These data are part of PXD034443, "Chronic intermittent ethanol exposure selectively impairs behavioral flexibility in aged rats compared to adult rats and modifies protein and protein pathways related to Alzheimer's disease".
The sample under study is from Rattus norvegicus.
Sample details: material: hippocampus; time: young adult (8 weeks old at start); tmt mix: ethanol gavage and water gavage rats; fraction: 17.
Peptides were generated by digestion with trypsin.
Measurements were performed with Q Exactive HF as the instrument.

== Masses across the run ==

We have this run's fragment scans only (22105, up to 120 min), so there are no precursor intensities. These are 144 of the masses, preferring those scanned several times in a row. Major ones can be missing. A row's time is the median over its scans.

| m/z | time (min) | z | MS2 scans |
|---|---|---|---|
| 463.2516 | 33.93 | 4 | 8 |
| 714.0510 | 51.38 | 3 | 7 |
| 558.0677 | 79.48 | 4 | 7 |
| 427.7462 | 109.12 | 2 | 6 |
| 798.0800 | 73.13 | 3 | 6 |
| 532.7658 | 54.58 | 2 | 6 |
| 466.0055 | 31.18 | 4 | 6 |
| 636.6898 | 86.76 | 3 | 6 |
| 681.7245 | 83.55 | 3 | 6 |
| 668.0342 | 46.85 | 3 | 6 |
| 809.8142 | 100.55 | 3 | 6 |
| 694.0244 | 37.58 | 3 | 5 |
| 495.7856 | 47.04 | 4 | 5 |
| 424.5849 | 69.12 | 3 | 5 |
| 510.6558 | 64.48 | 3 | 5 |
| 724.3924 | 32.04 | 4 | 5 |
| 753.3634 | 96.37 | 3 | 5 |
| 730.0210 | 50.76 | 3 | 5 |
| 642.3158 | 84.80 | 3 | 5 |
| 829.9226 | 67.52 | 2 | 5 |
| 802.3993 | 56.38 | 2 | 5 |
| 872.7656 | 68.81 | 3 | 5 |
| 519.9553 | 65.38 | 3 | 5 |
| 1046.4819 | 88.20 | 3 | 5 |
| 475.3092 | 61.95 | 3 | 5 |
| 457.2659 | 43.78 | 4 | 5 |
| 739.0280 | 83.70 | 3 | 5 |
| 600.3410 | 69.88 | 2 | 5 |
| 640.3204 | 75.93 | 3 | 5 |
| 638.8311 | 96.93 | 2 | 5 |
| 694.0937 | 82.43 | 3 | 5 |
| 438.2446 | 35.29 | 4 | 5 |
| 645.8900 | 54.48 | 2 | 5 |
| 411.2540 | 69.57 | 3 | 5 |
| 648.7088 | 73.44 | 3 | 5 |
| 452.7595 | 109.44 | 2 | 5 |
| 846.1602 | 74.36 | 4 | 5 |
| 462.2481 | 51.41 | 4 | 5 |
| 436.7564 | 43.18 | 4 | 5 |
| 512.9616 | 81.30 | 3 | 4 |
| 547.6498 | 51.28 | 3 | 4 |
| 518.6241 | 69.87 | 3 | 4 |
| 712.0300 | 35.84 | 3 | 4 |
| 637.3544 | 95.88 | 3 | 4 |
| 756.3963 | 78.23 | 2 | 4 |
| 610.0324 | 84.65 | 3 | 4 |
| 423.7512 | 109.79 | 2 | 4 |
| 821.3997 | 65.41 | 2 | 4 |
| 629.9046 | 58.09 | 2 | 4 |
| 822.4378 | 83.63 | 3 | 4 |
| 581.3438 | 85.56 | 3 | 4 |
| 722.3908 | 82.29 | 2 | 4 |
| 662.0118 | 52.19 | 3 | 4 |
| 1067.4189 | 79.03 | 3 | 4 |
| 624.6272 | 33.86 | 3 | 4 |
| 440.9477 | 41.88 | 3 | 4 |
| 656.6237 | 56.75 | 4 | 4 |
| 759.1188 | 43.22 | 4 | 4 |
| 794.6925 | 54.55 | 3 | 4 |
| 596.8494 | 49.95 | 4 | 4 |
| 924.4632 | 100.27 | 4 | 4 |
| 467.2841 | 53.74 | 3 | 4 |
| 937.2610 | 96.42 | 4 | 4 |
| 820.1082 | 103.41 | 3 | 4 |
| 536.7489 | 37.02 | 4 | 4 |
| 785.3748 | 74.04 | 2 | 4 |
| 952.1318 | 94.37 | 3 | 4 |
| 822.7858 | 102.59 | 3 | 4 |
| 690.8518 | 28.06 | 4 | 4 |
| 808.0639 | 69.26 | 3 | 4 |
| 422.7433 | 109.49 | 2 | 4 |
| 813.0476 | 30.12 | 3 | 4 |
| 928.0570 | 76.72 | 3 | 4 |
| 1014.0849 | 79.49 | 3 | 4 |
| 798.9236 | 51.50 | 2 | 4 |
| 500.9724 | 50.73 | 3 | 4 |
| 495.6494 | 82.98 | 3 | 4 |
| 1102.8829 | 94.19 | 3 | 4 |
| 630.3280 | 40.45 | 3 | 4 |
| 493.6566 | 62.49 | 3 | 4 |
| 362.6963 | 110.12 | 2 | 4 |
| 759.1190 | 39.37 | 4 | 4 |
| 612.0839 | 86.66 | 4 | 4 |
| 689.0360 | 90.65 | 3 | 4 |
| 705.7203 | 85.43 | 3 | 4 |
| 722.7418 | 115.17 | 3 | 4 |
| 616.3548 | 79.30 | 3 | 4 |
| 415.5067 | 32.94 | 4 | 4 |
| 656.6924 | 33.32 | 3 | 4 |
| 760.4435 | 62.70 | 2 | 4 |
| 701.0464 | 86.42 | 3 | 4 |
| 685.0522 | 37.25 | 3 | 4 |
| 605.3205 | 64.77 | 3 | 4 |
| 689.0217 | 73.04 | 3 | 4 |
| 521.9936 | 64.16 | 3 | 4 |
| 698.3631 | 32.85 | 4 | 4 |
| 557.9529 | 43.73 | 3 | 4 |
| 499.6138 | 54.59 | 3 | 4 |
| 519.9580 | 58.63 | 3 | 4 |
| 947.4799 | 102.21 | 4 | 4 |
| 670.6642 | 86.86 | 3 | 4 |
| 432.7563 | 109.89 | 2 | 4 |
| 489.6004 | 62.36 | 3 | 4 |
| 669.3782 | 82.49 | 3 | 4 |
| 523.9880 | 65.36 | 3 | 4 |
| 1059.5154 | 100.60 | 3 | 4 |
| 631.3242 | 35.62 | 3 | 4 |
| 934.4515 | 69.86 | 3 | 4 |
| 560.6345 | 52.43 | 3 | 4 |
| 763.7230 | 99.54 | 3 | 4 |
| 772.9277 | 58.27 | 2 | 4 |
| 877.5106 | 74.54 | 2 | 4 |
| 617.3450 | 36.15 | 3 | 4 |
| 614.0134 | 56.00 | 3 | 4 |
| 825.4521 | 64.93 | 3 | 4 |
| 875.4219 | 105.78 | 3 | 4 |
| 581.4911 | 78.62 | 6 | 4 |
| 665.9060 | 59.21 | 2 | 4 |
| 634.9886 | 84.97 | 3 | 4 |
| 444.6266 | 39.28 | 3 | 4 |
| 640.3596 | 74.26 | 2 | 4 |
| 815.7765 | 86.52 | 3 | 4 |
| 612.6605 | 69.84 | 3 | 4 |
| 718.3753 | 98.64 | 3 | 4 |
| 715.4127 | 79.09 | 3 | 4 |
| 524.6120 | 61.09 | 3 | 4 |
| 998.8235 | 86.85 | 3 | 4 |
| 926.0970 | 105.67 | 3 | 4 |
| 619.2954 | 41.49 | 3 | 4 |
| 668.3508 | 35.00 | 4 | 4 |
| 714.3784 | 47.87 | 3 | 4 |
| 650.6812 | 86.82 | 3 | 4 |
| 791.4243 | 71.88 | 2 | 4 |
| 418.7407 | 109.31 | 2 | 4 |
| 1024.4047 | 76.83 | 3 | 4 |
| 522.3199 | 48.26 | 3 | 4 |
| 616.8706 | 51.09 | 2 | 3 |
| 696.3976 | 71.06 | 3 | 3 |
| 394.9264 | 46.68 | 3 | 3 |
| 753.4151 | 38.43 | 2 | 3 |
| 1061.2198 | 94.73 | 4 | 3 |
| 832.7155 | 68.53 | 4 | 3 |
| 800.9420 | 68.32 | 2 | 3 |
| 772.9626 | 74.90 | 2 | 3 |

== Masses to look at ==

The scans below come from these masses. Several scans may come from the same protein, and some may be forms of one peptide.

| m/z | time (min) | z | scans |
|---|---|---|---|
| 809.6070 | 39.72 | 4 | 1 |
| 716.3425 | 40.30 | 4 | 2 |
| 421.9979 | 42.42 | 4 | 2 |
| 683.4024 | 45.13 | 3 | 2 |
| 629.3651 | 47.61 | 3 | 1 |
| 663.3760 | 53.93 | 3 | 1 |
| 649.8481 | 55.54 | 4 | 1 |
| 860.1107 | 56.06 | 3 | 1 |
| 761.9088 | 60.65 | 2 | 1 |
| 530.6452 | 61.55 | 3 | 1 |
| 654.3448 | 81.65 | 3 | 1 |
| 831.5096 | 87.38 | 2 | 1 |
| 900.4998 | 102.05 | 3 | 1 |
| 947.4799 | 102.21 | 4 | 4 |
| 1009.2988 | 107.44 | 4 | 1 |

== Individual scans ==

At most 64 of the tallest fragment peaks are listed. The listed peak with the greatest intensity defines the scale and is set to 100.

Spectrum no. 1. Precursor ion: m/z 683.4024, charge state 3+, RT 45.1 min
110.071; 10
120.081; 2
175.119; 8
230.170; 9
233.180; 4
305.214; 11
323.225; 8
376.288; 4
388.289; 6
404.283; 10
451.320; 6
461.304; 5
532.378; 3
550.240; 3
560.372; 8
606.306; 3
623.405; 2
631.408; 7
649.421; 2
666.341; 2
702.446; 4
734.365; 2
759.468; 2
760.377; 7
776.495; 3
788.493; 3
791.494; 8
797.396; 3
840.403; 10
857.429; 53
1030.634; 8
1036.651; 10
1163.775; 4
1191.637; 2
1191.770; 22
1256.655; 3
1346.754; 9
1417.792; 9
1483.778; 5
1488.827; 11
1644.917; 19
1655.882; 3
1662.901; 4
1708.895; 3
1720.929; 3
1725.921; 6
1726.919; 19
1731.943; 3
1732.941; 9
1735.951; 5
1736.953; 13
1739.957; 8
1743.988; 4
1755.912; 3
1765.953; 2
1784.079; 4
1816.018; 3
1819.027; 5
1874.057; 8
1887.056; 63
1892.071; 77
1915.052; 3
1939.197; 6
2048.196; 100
Labelled peaks:
2048.20  prec
857.43  y7
1191.77  b7
1644.92  y13
1488.83  y11
305.21  tag ion
404.28  b1
840.40  y7-NH3
1417.79  y10
1346.75  y9
175.12  y1
560.37  b3
631.41  b4
760.38  y6
461.30  b2
1163.78  a7
376.29  a1
702.45  b5
532.38  a3
550.24  y4
759.47  b6
Interpretation: [TMTpro]-VGVAAGK[TMTpro]PPLSC[Carbamidomethyl]QR - 99%
Source protein: Microtubule-actin crosslinking factor 1 (Macf1, A0A8I6AP57)

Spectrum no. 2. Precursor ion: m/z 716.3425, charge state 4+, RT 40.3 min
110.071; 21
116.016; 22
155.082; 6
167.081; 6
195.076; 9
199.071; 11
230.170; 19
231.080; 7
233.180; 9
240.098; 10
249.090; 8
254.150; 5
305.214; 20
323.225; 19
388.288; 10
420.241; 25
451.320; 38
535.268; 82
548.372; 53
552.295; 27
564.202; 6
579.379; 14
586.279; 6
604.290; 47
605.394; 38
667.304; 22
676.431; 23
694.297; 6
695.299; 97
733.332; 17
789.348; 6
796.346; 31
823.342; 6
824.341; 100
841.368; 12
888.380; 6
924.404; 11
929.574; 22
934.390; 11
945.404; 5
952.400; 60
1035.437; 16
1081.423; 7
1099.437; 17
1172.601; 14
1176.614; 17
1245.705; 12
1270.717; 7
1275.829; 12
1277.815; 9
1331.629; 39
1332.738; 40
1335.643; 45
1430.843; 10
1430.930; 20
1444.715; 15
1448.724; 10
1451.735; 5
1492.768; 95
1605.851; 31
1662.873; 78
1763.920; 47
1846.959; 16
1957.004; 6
Labelled peaks:
824.34  b4
695.30  b3
1492.77  y11
535.27  b2
1662.87  y13
952.40  b5
548.37  y2
1763.92  y14
1332.74  y10
605.39  y3
451.32  y1
796.35  a4
1605.85  y12
420.24  b1
676.43  y4
929.57  y7
667.30  a3
305.21  tag ion
1099.44  b6
1846.96  y15-CH4SO
1035.44  b6-CH4SO
1245.71  y9
934.39  b5-H2O
924.40  a5
249.09  int. M[Oxidation]T
231.08  int. M[Oxidation]T-H2O
1081.42  b6-H2O
564.20  int. C[Carbamidomethyl]SC[Carbamidomethyl]R
155.08  int. PG
254.15  int. PGV
Interpretation: [TMTpro]-DDC[Carbamidomethyl]EQM[Oxidation]TGLC[Carbamidomethyl]SC[Carbamidomethyl]RPGVAGPK[TMTpro] - 99%
Source protein: Agrin (Agrn, P25304)

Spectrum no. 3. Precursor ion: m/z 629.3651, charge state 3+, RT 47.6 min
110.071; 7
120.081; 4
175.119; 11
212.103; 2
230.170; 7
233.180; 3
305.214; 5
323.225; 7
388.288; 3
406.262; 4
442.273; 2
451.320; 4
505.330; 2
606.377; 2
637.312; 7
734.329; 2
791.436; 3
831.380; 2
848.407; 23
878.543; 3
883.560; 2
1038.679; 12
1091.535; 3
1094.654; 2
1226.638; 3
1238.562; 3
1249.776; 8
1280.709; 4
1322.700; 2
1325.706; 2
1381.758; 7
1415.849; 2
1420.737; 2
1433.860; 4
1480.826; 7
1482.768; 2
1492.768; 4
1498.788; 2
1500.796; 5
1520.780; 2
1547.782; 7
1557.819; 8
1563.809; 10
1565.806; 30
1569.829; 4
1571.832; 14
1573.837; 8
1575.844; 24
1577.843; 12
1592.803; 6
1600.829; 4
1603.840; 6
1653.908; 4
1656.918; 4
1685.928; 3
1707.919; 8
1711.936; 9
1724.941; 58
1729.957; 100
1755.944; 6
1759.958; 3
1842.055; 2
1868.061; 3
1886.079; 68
Labelled peaks:
1886.08  prec
848.41  y7
1038.68  b4
175.12  y1
1249.78  b6
637.31  y5
1381.76  y9
1480.83  y10
305.21  tag ion
1280.71  y8
406.26  b1
120.08  F immonium
1433.86  b8
734.33  y6-NH3
505.33  b2
1415.85  b8-H2O
606.38  b3
831.38  y7-NH3
Interpretation: [TMTpro]-TVTK[TMTpro]PNPSFMR - 99%
Source protein: protein-serine/threonine phosphatase (Ssh2, A0ABK0L091)

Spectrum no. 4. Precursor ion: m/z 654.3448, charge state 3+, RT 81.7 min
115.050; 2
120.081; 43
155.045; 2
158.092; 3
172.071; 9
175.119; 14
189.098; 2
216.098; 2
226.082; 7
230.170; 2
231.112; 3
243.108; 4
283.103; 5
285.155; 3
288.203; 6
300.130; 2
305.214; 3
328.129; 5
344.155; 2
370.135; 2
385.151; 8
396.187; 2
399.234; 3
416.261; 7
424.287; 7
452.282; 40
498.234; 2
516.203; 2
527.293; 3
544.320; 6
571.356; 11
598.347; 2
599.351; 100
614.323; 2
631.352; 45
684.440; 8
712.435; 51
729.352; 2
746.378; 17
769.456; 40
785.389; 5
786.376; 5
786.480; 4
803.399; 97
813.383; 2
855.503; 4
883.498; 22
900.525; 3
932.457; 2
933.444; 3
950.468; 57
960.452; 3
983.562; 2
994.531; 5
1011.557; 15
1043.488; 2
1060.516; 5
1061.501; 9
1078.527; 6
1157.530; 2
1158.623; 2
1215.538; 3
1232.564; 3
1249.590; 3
Labelled peaks:
599.35  b2
803.40  y7
950.47  y8
712.44  b3
631.35  y5
120.08  F immonium
769.46  b4
452.28  b1
883.50  b5
746.38  y6
1011.56  b6
175.12  y1
571.36  a2
172.07  int. GN
1061.50  y9-NH3
684.44  a3
424.29  a1
416.26  y3
544.32  y4
1078.53  y9
288.20  y2
785.39  y7-H2O
786.38  y7-NH3
994.53  b6-NH3
1060.52  y9-H2O
855.50  a5
243.11  int. NQ
933.44  y8-NH3
305.21  tag ion
1249.59  y11
158.09  y1-NH3
285.16  int. LGN
527.29  y4-NH3
399.23  y3-NH3
1232.56  y11-NH3
614.32  y5-NH3
216.10  int. SQ
983.56  a6
344.16  int. SQQ
300.13  int. GNQ
729.35  y6-NH3
1158.62  b7
932.46  y8-H2O
Interpretation: [TMTpro]-FFLGNQFGDSQQLR - 99%
Source protein: Microtubule-actin crosslinking factor 1 (Macf1, A0A8I6AP57)

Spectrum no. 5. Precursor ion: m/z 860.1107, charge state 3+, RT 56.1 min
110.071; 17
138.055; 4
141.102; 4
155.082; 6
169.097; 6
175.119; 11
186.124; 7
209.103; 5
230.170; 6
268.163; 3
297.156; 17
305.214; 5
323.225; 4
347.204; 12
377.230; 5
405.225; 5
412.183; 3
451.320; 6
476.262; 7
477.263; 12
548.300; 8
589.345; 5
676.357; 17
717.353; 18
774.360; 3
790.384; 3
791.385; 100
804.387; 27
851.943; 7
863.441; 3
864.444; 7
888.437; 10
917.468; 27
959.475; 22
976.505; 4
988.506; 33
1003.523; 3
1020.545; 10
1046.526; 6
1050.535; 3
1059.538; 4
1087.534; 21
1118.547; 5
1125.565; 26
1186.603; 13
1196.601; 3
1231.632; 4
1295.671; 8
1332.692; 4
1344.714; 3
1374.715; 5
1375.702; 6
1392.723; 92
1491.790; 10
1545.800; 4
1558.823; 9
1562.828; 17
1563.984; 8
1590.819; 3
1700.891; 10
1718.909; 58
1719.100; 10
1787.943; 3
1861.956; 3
Labelled peaks:
791.39  b5
1392.72  y14
988.51  y10
917.47  y9
804.39  y8
1125.57  y11
959.48  b7
1087.53  b8
717.35  y7
1562.83  a13
110.07  H immonium
676.36  b4
297.16  int. PAQ
1186.60  b9
347.20  y3
477.26  b2
175.12  y1
888.44  b6
1491.79  y15
548.30  b3
1295.67  y13
476.26  int. PGLHA
155.08  int. PG
1375.70  y14-NH3
169.10  int. PA
1374.72  y14-H2O
305.21  tag ion
209.10  int. HA
405.23  int. PGLH
589.35  int. PGLHAL
1059.54  a8
141.10  int. PA-CO
774.36  b5-NH3
1787.94  y18
268.16  int. PGL
1590.82  b13
1050.54  b19-NH3²⁺
412.18  int. AQDP
Interpretation: [TMTpro]-GDAQDPAQVPGLHALSPASDATR - 99%
Source protein: Growth factor receptor-bound protein 14 (Grb14, O88900)

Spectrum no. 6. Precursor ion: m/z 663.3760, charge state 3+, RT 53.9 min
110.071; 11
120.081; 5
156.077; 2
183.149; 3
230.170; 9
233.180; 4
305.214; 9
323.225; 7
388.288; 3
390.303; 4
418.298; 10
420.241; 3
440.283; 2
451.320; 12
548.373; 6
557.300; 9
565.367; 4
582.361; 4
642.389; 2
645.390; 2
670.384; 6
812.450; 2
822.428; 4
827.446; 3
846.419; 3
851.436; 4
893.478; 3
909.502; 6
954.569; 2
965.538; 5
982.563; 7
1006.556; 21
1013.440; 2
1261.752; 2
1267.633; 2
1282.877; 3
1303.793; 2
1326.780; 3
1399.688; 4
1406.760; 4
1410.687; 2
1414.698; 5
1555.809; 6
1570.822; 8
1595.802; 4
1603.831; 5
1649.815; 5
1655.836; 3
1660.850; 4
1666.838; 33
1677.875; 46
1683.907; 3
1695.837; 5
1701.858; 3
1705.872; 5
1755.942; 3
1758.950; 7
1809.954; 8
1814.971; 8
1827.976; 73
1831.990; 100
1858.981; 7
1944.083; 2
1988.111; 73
Labelled peaks:
1988.11  prec
1006.56  y6
451.32  y1
418.30  b1
305.21  tag ion
1570.82  y11
982.56  b6
909.50  y5
965.54  b6-NH3
120.08  F immonium
582.36  y2
1406.76  b10
565.37  b2
390.30  a1
812.45  y4
954.57  a6
Interpretation: [TMTpro]-LFSSSRPPTEMK[TMTpro] - 99%
Source protein: Inositol hexakisphosphate and diphosphoinositol-pentakisphosphate kinase 1 (Ppip5k1, P0C644)

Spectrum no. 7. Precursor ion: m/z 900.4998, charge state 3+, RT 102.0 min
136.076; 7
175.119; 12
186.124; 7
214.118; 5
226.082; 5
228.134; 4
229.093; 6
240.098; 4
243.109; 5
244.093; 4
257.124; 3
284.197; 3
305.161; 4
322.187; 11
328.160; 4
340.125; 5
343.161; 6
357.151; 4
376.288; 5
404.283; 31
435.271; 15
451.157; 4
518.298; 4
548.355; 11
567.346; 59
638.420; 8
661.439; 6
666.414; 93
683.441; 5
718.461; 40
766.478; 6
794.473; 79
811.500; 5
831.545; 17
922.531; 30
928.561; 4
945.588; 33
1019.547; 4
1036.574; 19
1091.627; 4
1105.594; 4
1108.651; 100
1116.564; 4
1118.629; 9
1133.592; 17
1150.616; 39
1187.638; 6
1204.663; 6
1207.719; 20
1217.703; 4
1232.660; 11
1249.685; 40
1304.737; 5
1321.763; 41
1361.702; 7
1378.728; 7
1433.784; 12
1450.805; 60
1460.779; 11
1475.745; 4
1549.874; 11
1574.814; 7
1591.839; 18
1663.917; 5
Labelled peaks:
1108.65  y9
666.41  b3
794.47  b4
1450.81  y12
567.35  b2
1321.76  y11
1249.69  b8
718.46  y6
1150.62  b7
945.59  y8
404.28  b1
922.53  b5
1207.72  y10
1036.57  b6
1591.84  b11
831.55  y7
1133.59  b7-NH3
435.27  y3
175.12  y1
1433.78  y12-NH3
548.36  y4
1232.66  b8-NH3
1549.87  y13
322.19  y2
638.42  a3
1361.70  b9-NH3
1574.81  b11-NH3
136.08  Y immonium
1378.73  b9
186.12  int. NV-CO
343.16  int. NVE
229.09  int. NN
766.48  a4
661.44  y5
1304.74  y11-NH3
376.29  a1
1663.92  y14
226.08  int. EN-H2O
214.12  int. NV
243.11  int. QN
1091.63  y9-NH3
244.09  int. EN
1475.75  b10-NH3
305.16  y2-NH3
228.13  int. VQ
357.15  int. QNN
1019.55  b6-NH3
928.56  y8-NH3
328.16  int. NNV
257.12  int. QQ
284.20  int. LGL
Interpretation: [TMTpro]-VYVQQNNVENVYNLGLIIFR - 99%
Source protein: Cullin-3 (Cul3, B5DF89)

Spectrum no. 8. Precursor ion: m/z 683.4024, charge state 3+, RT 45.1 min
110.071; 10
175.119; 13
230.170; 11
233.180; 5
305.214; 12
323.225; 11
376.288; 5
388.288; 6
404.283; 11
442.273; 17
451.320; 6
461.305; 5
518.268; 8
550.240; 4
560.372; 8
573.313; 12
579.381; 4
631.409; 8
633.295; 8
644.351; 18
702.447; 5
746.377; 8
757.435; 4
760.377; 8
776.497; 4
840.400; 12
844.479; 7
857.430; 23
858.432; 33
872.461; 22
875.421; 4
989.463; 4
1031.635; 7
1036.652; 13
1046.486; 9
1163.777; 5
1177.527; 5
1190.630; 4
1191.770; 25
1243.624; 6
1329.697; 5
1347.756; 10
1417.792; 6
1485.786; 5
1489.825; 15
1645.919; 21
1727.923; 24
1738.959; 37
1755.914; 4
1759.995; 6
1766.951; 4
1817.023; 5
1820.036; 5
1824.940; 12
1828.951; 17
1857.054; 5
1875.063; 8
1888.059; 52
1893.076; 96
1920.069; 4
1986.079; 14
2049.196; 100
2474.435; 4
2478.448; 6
Same precursor as scan 1 and at about the same time. Recurring here: scan 1's b4, b5, b7, y1, y4, y6, y7 and y10.
Labelled peaks:
1191.77  b7
857.43  y7
175.12  y1
305.21  tag ion
840.40  y7-NH3
404.28  b1
631.41  b4
560.37  b3
760.38  y6
1417.79  y10
1857.05  b13-NH3
461.31  b2
702.45  b5
1163.78  a7
376.29  a1
550.24  y4
Interpretation: [TMTpro]-VGVAAGK[TMTpro]PPLSC[Carbamidomethyl]QR - 99%
Source protein: Microtubule-actin crosslinking factor 1 (Macf1, A0A8I6AP57)
Further peaks fit a co-eluting peptide: [TMTpro]-HMALDMGNEIDTQNR, charge 3, m/z 683.67; its peaks: y4 518.27, b2 573.31, y5 633.30, b3 644.35, y6 746.38, b4 757.44, b5 872.46, y7 875.42, y8 989.46, y9 1046.49, y10 1177.53

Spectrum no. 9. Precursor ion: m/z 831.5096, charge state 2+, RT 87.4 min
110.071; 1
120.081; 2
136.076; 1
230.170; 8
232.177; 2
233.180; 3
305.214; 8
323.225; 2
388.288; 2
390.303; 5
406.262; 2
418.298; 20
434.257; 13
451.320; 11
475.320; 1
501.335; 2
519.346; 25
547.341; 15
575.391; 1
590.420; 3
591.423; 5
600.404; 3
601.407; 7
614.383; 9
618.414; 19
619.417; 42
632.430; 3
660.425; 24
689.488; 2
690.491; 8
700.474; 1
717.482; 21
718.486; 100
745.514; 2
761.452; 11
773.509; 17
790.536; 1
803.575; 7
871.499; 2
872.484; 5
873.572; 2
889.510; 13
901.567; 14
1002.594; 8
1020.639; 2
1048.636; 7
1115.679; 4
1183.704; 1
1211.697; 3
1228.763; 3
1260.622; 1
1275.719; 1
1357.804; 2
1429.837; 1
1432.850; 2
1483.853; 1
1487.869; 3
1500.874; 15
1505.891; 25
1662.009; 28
Labelled peaks:
1662.01  prec
519.35  a2
660.43  b3
773.51  b4
547.34  b2
901.57  b5
434.26  b1
889.51  y4
761.45  y3
451.32  y1
614.38  y2
1002.59  y5
305.21  tag ion
1048.64  b6
872.48  y4-NH3
1115.68  y6
632.43  a3
1228.76  y7
1211.70  b7
120.08  F immonium
745.51  a4
406.26  a1
871.50  y4-H2O
1020.64  a6
873.57  a5
136.08  Y immonium
1183.70  a7
Interpretation: [TMTpro]-ELLIQFYK[TMTpro] - 99%
Source protein: Protein argonaute-3 (Ago3, F1LUS2)

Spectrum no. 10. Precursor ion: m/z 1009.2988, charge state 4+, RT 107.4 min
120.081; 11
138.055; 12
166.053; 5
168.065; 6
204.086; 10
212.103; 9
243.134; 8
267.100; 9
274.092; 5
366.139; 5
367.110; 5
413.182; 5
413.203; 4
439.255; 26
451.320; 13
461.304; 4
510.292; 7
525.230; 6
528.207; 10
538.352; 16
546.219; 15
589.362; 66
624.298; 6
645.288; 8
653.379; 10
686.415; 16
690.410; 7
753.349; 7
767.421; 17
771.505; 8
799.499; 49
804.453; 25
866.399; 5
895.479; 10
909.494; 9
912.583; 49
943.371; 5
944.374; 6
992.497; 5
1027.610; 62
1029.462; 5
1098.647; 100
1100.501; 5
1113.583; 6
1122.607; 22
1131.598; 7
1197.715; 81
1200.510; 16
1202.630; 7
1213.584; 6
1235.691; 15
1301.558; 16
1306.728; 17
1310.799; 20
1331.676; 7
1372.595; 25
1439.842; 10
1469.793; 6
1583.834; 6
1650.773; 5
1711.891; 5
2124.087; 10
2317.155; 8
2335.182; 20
Labelled peaks:
1098.65  b8
1197.72  b9
589.36  b3
1027.61  b7
912.58  b6
799.50  b5
439.26  int. PLLD
1122.61  y7
2335.18  y18
1310.80  b10
1306.73  y9
767.42  y4
538.35  y2
686.42  b4
1235.69  y8
451.32  y1
120.08  F immonium
653.38  y3
2124.09  y16
1439.84  b11
895.48  y5
212.10  int. PN
771.51  a5
2317.16  y18-H2O
243.13  int. LE
510.29  int. PLLDA
1469.79  y10
1583.83  y11
624.30  int. PNPSEV
525.23  int. PNPSE
992.50  y6-NH3
1711.89  y12
461.30  b2
413.20  int. PSEV
Interpretation: [TMTpro]-GVQPLLDAVLEFLPNPSEVQNYALLNQNDSK[TMTpro] - 99%
Source protein: Elongation factor G, mitochondrial (Gfm1, Q07803)

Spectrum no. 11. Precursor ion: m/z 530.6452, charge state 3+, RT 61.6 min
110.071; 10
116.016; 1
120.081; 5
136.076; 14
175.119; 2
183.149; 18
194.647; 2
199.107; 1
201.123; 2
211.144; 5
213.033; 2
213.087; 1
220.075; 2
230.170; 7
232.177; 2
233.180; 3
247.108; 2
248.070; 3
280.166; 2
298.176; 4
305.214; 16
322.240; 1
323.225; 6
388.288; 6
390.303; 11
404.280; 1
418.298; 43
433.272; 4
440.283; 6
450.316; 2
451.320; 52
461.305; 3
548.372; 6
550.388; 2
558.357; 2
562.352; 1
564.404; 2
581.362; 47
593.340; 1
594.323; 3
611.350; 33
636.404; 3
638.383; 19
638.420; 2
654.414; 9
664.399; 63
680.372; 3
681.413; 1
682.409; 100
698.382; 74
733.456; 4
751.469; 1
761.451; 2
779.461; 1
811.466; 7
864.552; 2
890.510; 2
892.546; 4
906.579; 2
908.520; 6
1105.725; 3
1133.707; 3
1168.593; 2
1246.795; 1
Labelled peaks:
451.32  y1
418.30  b1
611.35  y2
638.38  b3
305.21  tag ion
136.08  Y immonium
390.30  a1
733.46  b4-H2O
594.32  y2-NH3
593.34  y2-H2O
751.47  b4
Interpretation: [TMTpro]-LGYLDLC[Carbamidomethyl]K[TMTpro] - 90%; [TMTpro]-LYGLDLC[Carbamidomethyl]K[TMTpro] - 5%
Source protein: protein-serine/threonine phosphatase (Ssh2, A0ABK0L091)

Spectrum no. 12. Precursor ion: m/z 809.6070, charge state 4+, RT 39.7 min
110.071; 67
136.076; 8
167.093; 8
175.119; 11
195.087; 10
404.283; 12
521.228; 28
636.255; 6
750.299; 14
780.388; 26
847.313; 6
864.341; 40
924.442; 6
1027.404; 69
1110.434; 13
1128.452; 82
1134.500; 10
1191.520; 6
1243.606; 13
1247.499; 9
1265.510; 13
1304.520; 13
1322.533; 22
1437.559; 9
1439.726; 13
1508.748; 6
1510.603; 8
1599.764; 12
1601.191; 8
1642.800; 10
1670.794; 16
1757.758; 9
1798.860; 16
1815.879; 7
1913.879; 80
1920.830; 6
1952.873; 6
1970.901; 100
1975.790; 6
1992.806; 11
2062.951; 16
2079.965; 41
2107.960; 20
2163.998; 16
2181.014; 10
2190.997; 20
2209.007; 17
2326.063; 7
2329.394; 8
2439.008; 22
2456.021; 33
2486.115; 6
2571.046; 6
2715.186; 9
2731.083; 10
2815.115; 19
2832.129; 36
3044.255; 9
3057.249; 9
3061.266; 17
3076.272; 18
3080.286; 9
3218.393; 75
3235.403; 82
Labelled peaks:
1970.90  b15
1128.45  y8
3235.40  prec
1913.88  b14
1027.40  y7
110.07  H immonium
2079.97  a16
864.34  y6
2832.13  y23
2456.02  y20
521.23  y3
780.39  b4
1322.53  y10
2439.01  y20-NH3
2191.00  b17-H2O
2107.96  b16
2815.12  y23-NH3
2209.01  b17
1670.79  b12
1798.86  b13
750.30  y5
1265.51  y9
1439.73  b10
1304.52  y10-H2O
1110.43  y8-H2O
1243.61  b8
404.28  b1
1599.76  b11
175.12  y1
1992.81  y16
2181.01  a17
195.09  int. GH
1642.80  a12
2731.08  y22
1247.50  y9-H2O
1437.56  y11
3044.26  b23-NH3
2715.19  b21
136.08  Y immonium
167.09  int. GH-CO
924.44  b6
636.26  y4
2486.12  b19
2571.05  y21
1975.79  y16-NH3
847.31  y6-NH3
Interpretation: [TMTpro]-VTC[Carbamidomethyl]DGSYRPVC[Carbamidomethyl]AQDGHTYNNDC[Carbamidomethyl]WR - 99%
Source protein: Agrin (Agrn, P25304)

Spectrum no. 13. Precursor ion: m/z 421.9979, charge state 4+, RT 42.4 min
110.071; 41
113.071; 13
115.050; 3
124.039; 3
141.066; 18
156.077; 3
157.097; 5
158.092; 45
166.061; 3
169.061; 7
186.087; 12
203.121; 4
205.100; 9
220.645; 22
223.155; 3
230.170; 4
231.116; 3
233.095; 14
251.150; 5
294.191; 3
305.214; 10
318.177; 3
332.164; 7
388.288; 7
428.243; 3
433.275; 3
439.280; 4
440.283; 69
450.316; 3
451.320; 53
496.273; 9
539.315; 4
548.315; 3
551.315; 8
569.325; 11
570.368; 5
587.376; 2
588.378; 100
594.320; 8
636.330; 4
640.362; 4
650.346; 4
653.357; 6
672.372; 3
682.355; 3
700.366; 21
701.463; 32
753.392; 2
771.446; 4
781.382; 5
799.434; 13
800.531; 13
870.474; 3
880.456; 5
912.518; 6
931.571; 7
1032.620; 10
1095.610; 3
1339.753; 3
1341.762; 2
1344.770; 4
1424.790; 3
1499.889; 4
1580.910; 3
Labelled peaks:
588.38  y2
451.32  y1
110.07  H immonium
701.46  y3
800.53  y4
1032.62  y6
305.21  tag ion
332.16  int. TMV
931.57  y5
653.36  b3
570.37  y2-H2O
636.33  b3-NH3
Interpretation: [TMTpro]-NAYTMVLHK[TMTpro] - 99%
Source protein: Cullin-3 (Cul3, B5DF89)

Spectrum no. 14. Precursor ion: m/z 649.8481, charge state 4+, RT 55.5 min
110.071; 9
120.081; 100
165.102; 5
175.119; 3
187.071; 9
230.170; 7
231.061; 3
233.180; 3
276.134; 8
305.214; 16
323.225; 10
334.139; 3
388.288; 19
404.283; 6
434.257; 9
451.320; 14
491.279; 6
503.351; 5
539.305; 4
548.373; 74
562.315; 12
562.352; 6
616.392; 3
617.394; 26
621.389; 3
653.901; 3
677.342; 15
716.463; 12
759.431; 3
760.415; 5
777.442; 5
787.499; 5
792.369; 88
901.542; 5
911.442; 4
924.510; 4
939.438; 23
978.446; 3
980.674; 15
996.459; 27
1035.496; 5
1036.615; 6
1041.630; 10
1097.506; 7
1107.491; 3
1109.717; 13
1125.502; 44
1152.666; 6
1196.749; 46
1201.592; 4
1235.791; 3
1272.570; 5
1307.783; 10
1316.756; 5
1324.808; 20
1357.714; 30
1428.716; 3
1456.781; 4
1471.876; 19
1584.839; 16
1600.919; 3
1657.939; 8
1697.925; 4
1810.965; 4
Labelled peaks:
120.08  F immonium
792.37  b5
548.37  y2
1196.75  y5
1125.50  b8
996.46  b7
939.44  b6
1324.81  y6
1471.88  y7
305.21  tag ion
677.34  b4
980.67  y3
451.32  y1
1109.72  y4
562.32  b3
1307.78  y6-NH3
434.26  b1
187.07  int. AD
1657.94  y9
276.13  int. FQ
1097.51  a8
491.28  b2
562.35  int. EK[TMTpro]
1272.57  b9
777.44  int. QSEK[TMTpro]
911.44  a6
1107.49  b8-H2O
334.14  int. FGE
653.90  y6-H2O²⁺
1600.92  y8
231.06  int. DD
978.45  b7-H2O
Interpretation: [TMTpro]-EGADDFGEFQSEK[TMTpro]PK[TMTpro] - 99%
Source protein: Synergin gamma (Synrg, Q9JKC9)

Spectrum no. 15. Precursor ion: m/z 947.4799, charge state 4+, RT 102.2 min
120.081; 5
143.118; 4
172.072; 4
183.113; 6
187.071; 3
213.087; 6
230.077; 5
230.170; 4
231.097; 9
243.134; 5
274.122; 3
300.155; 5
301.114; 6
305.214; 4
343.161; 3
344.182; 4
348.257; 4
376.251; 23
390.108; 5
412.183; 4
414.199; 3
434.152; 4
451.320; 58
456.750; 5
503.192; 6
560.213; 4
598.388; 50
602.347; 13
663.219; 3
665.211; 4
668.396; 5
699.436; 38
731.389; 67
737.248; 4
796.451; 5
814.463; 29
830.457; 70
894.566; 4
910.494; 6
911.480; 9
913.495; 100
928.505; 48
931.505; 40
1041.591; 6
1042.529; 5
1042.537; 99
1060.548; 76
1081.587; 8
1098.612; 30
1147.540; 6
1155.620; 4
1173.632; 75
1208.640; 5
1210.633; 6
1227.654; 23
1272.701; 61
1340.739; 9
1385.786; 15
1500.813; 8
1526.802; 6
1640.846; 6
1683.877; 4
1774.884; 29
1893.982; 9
Labelled peaks:
913.50  b6-H2O
1042.54  b7-H2O
1060.55  b7
1173.63  b8
830.46  b5
731.39  b4
1272.70  b9
451.32  y1
598.39  y2
928.51  y5
931.51  b6
699.44  y3
1098.61  y7
814.46  y4
1774.88  b13
376.25  b1
1227.65  y8
1385.79  b10
602.35  b3
1340.74  y9
911.48  y5-NH3
231.10  int. TE
1500.81  b11
1081.59  y7-NH3
301.11  int. NGE
213.09  int. TE-H2O
1210.63  y8-NH3
503.19  int. LDNC[Carbamidomethyl]
1640.85  y12
910.49  y5-H2O
1526.80  y11
1041.59  y6
390.11  int. DNC[Carbamidomethyl]
120.08  F immonium
300.16  int. GEI
796.45  y4-H2O
243.13  int. EL
230.08  int. DN
305.21  tag ion
1155.62  b8-H2O
348.26  a1
172.07  int. NG
434.15  int. C[Carbamidomethyl]LC[Carbamidomethyl]
344.18  int. TEL
187.07  int. GE
414.20  int. NGEI
343.16  int. LDN
274.12  int. C[Carbamidomethyl]L
Interpretation: [TMTpro]-APEEVTELVLDNC[Carbamidomethyl]LC[Carbamidomethyl]VNGEIEGLNDTFK[TMTpro] - 99%
Source protein: Acidic leucine-rich nuclear phosphoprotein 32 family member E (Anp32e, Q5XIE0)

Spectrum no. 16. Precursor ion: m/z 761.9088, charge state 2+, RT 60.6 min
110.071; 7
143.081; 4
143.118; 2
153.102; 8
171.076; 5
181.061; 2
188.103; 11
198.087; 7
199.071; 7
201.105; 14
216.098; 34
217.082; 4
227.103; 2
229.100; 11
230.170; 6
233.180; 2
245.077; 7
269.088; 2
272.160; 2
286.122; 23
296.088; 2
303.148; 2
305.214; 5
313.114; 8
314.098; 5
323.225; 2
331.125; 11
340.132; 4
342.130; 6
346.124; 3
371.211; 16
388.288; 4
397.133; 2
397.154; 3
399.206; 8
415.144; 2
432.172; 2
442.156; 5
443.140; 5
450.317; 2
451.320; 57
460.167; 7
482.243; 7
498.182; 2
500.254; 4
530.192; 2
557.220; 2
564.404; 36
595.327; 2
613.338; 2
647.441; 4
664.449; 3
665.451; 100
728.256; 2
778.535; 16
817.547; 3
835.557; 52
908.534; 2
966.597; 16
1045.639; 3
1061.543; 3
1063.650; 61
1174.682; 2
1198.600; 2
Labelled peaks: none
Interpretation: no reliable match

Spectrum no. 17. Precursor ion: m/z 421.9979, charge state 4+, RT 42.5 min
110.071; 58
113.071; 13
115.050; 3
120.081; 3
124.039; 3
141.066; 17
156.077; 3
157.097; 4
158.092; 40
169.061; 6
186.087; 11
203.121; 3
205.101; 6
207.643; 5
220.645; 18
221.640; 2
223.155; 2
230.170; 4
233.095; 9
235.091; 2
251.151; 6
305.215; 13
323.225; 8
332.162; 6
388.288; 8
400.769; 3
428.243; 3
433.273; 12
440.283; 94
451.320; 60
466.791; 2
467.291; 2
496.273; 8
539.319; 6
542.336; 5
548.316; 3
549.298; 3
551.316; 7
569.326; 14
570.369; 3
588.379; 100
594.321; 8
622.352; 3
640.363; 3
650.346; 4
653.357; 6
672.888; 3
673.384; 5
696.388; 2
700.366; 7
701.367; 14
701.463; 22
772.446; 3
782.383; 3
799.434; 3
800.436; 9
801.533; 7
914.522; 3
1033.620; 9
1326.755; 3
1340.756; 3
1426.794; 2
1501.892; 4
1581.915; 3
The same precursor as scan 13 and at about the same time. Shared peaks include scan 13's b3, y1, y2 and y3.
Labelled peaks:
588.38  y2
451.32  y1
110.07  H immonium
701.46  y3
305.22  tag ion
332.16  int. TMV
653.36  b3
400.77  y4²⁺
570.37  y2-H2O
Interpretation: [TMTpro]-NAYTMVLHK[TMTpro] - 99%
Source protein: Cullin-3 (Cul3, B5DF89)

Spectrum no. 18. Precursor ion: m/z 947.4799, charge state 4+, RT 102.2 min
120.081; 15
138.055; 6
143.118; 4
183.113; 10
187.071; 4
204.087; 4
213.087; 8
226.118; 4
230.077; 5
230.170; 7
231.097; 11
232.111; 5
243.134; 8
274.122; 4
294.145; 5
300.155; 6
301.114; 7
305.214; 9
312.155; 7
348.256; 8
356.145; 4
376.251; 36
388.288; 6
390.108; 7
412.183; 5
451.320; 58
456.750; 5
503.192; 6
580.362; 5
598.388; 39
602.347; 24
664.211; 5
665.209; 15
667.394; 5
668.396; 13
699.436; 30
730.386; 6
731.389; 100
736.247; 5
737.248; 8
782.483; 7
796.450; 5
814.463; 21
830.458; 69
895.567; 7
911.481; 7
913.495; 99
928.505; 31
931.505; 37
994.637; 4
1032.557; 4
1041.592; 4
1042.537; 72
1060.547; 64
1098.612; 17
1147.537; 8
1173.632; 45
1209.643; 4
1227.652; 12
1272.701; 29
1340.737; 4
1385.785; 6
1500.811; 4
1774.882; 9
Same precursor as scan 15 and at about the same time. The peaks in common include scan 15's y2, y3, y4, y5, y6, y7, y8 and y9.
Labelled peaks:
731.39  b4
913.50  b6-H2O
1042.54  b7-H2O
830.46  b5
1060.55  b7
451.32  y1
1173.63  b8
598.39  y2
931.51  b6
376.25  b1
928.51  y5
699.44  y3
1272.70  b9
602.35  b3
814.46  y4
1098.61  y7
120.08  F immonium
1227.65  y8
231.10  int. TE
305.21  tag ion
1774.88  b13
348.26  a1
213.09  int. TE-H2O
243.13  int. EL
390.11  int. DNC[Carbamidomethyl]
911.48  y5-NH3
301.11  int. NGE
1385.79  b10
503.19  int. LDNC[Carbamidomethyl]
300.16  int. GEI
796.45  y4-H2O
230.08  int. DN
1500.81  b11
274.12  int. C[Carbamidomethyl]L
356.15  int. PEE
187.07  int. GE
1340.74  y9
1041.59  y6
1209.64  y8-H2O
1032.56  a7
Interpretation: [TMTpro]-APEEVTELVLDNC[Carbamidomethyl]LC[Carbamidomethyl]VNGEIEGLNDTFK[TMTpro] - 99%
Source protein: Acidic leucine-rich nuclear phosphoprotein 32 family member E (Anp32e, Q5XIE0)

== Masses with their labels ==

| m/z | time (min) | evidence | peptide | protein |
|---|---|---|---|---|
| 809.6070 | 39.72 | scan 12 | [TMTpro]-VTC[Carbamidomethyl]DGSYRPVC[Carbamidomethyl]AQDGHTYNNDC[Carbamidomethyl]WR | Agrn |
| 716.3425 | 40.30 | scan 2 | [TMTpro]-DDC[Carbamidomethyl]EQM[Oxidation]TGLC[Carbamidomethyl]SC[Carbamidomethyl]RPGVAGPK[TMTpro] | Agrn |
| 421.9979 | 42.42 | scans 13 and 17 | [TMTpro]-NAYTMVLHK[TMTpro] | Cul3 |
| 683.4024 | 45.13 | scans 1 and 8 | [TMTpro]-VGVAAGK[TMTpro]PPLSC[Carbamidomethyl]QR | Macf1 |
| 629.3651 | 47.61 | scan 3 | [TMTpro]-TVTK[TMTpro]PNPSFMR | Ssh2 |
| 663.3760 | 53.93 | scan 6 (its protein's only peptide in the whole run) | [TMTpro]-LFSSSRPPTEMK[TMTpro] | Ppip5k1 (rests on one peptide) |
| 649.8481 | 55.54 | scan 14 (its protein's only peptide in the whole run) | [TMTpro]-EGADDFGEFQSEK[TMTpro]PK[TMTpro] | Synrg (rests on one peptide) |
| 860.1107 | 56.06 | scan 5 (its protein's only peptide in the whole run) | [TMTpro]-GDAQDPAQVPGLHALSPASDATR | Grb14 (rests on one peptide) |
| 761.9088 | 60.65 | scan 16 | no label | - |
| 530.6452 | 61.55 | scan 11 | [TMTpro]-LGYLDLC[Carbamidomethyl]K[TMTpro] | Ssh2 |
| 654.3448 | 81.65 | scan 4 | [TMTpro]-FFLGNQFGDSQQLR | Macf1 |
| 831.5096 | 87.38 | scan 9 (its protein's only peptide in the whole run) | [TMTpro]-ELLIQFYK[TMTpro] | Ago3 (rests on one peptide) |
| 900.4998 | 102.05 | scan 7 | [TMTpro]-VYVQQNNVENVYNLGLIIFR | Cul3 |
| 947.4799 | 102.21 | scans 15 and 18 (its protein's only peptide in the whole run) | [TMTpro]-APEEVTELVLDNC[Carbamidomethyl]LC[Carbamidomethyl]VNGEIEGLNDTFK[TMTpro] | Anp32e (rests on one peptide) |
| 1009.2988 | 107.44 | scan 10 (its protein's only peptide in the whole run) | [TMTpro]-GVQPLLDAVLEFLPNPSEVQNYALLNQNDSK[TMTpro] | Gfm1 (rests on one peptide) |

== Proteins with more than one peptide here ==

- Scans 1, 4 and 8: 2 peptides of Microtubule-actin crosslinking factor 1 (Macf1, A0A8I6AP57). These scans cover residues 1977-1990 and 7227-7240 of its 7470 residues.
- Scans 2 and 12: 2 peptides of Agrin (Agrn, P25304). These scans cover residues 314-337 and 752-771 of its 1959 residues.
- Scans 3 and 11: 2 peptides of protein-serine/threonine phosphatase (Ssh2, A0ABK0L091). These scans cover residues 454-464 and 1290-1297 of its 1450 residues.
- Scans 7, 13 and 17: 2 peptides of Cullin-3 (Cul3, B5DF89). These scans cover residues 60-68 and 129-148 of its 768 residues.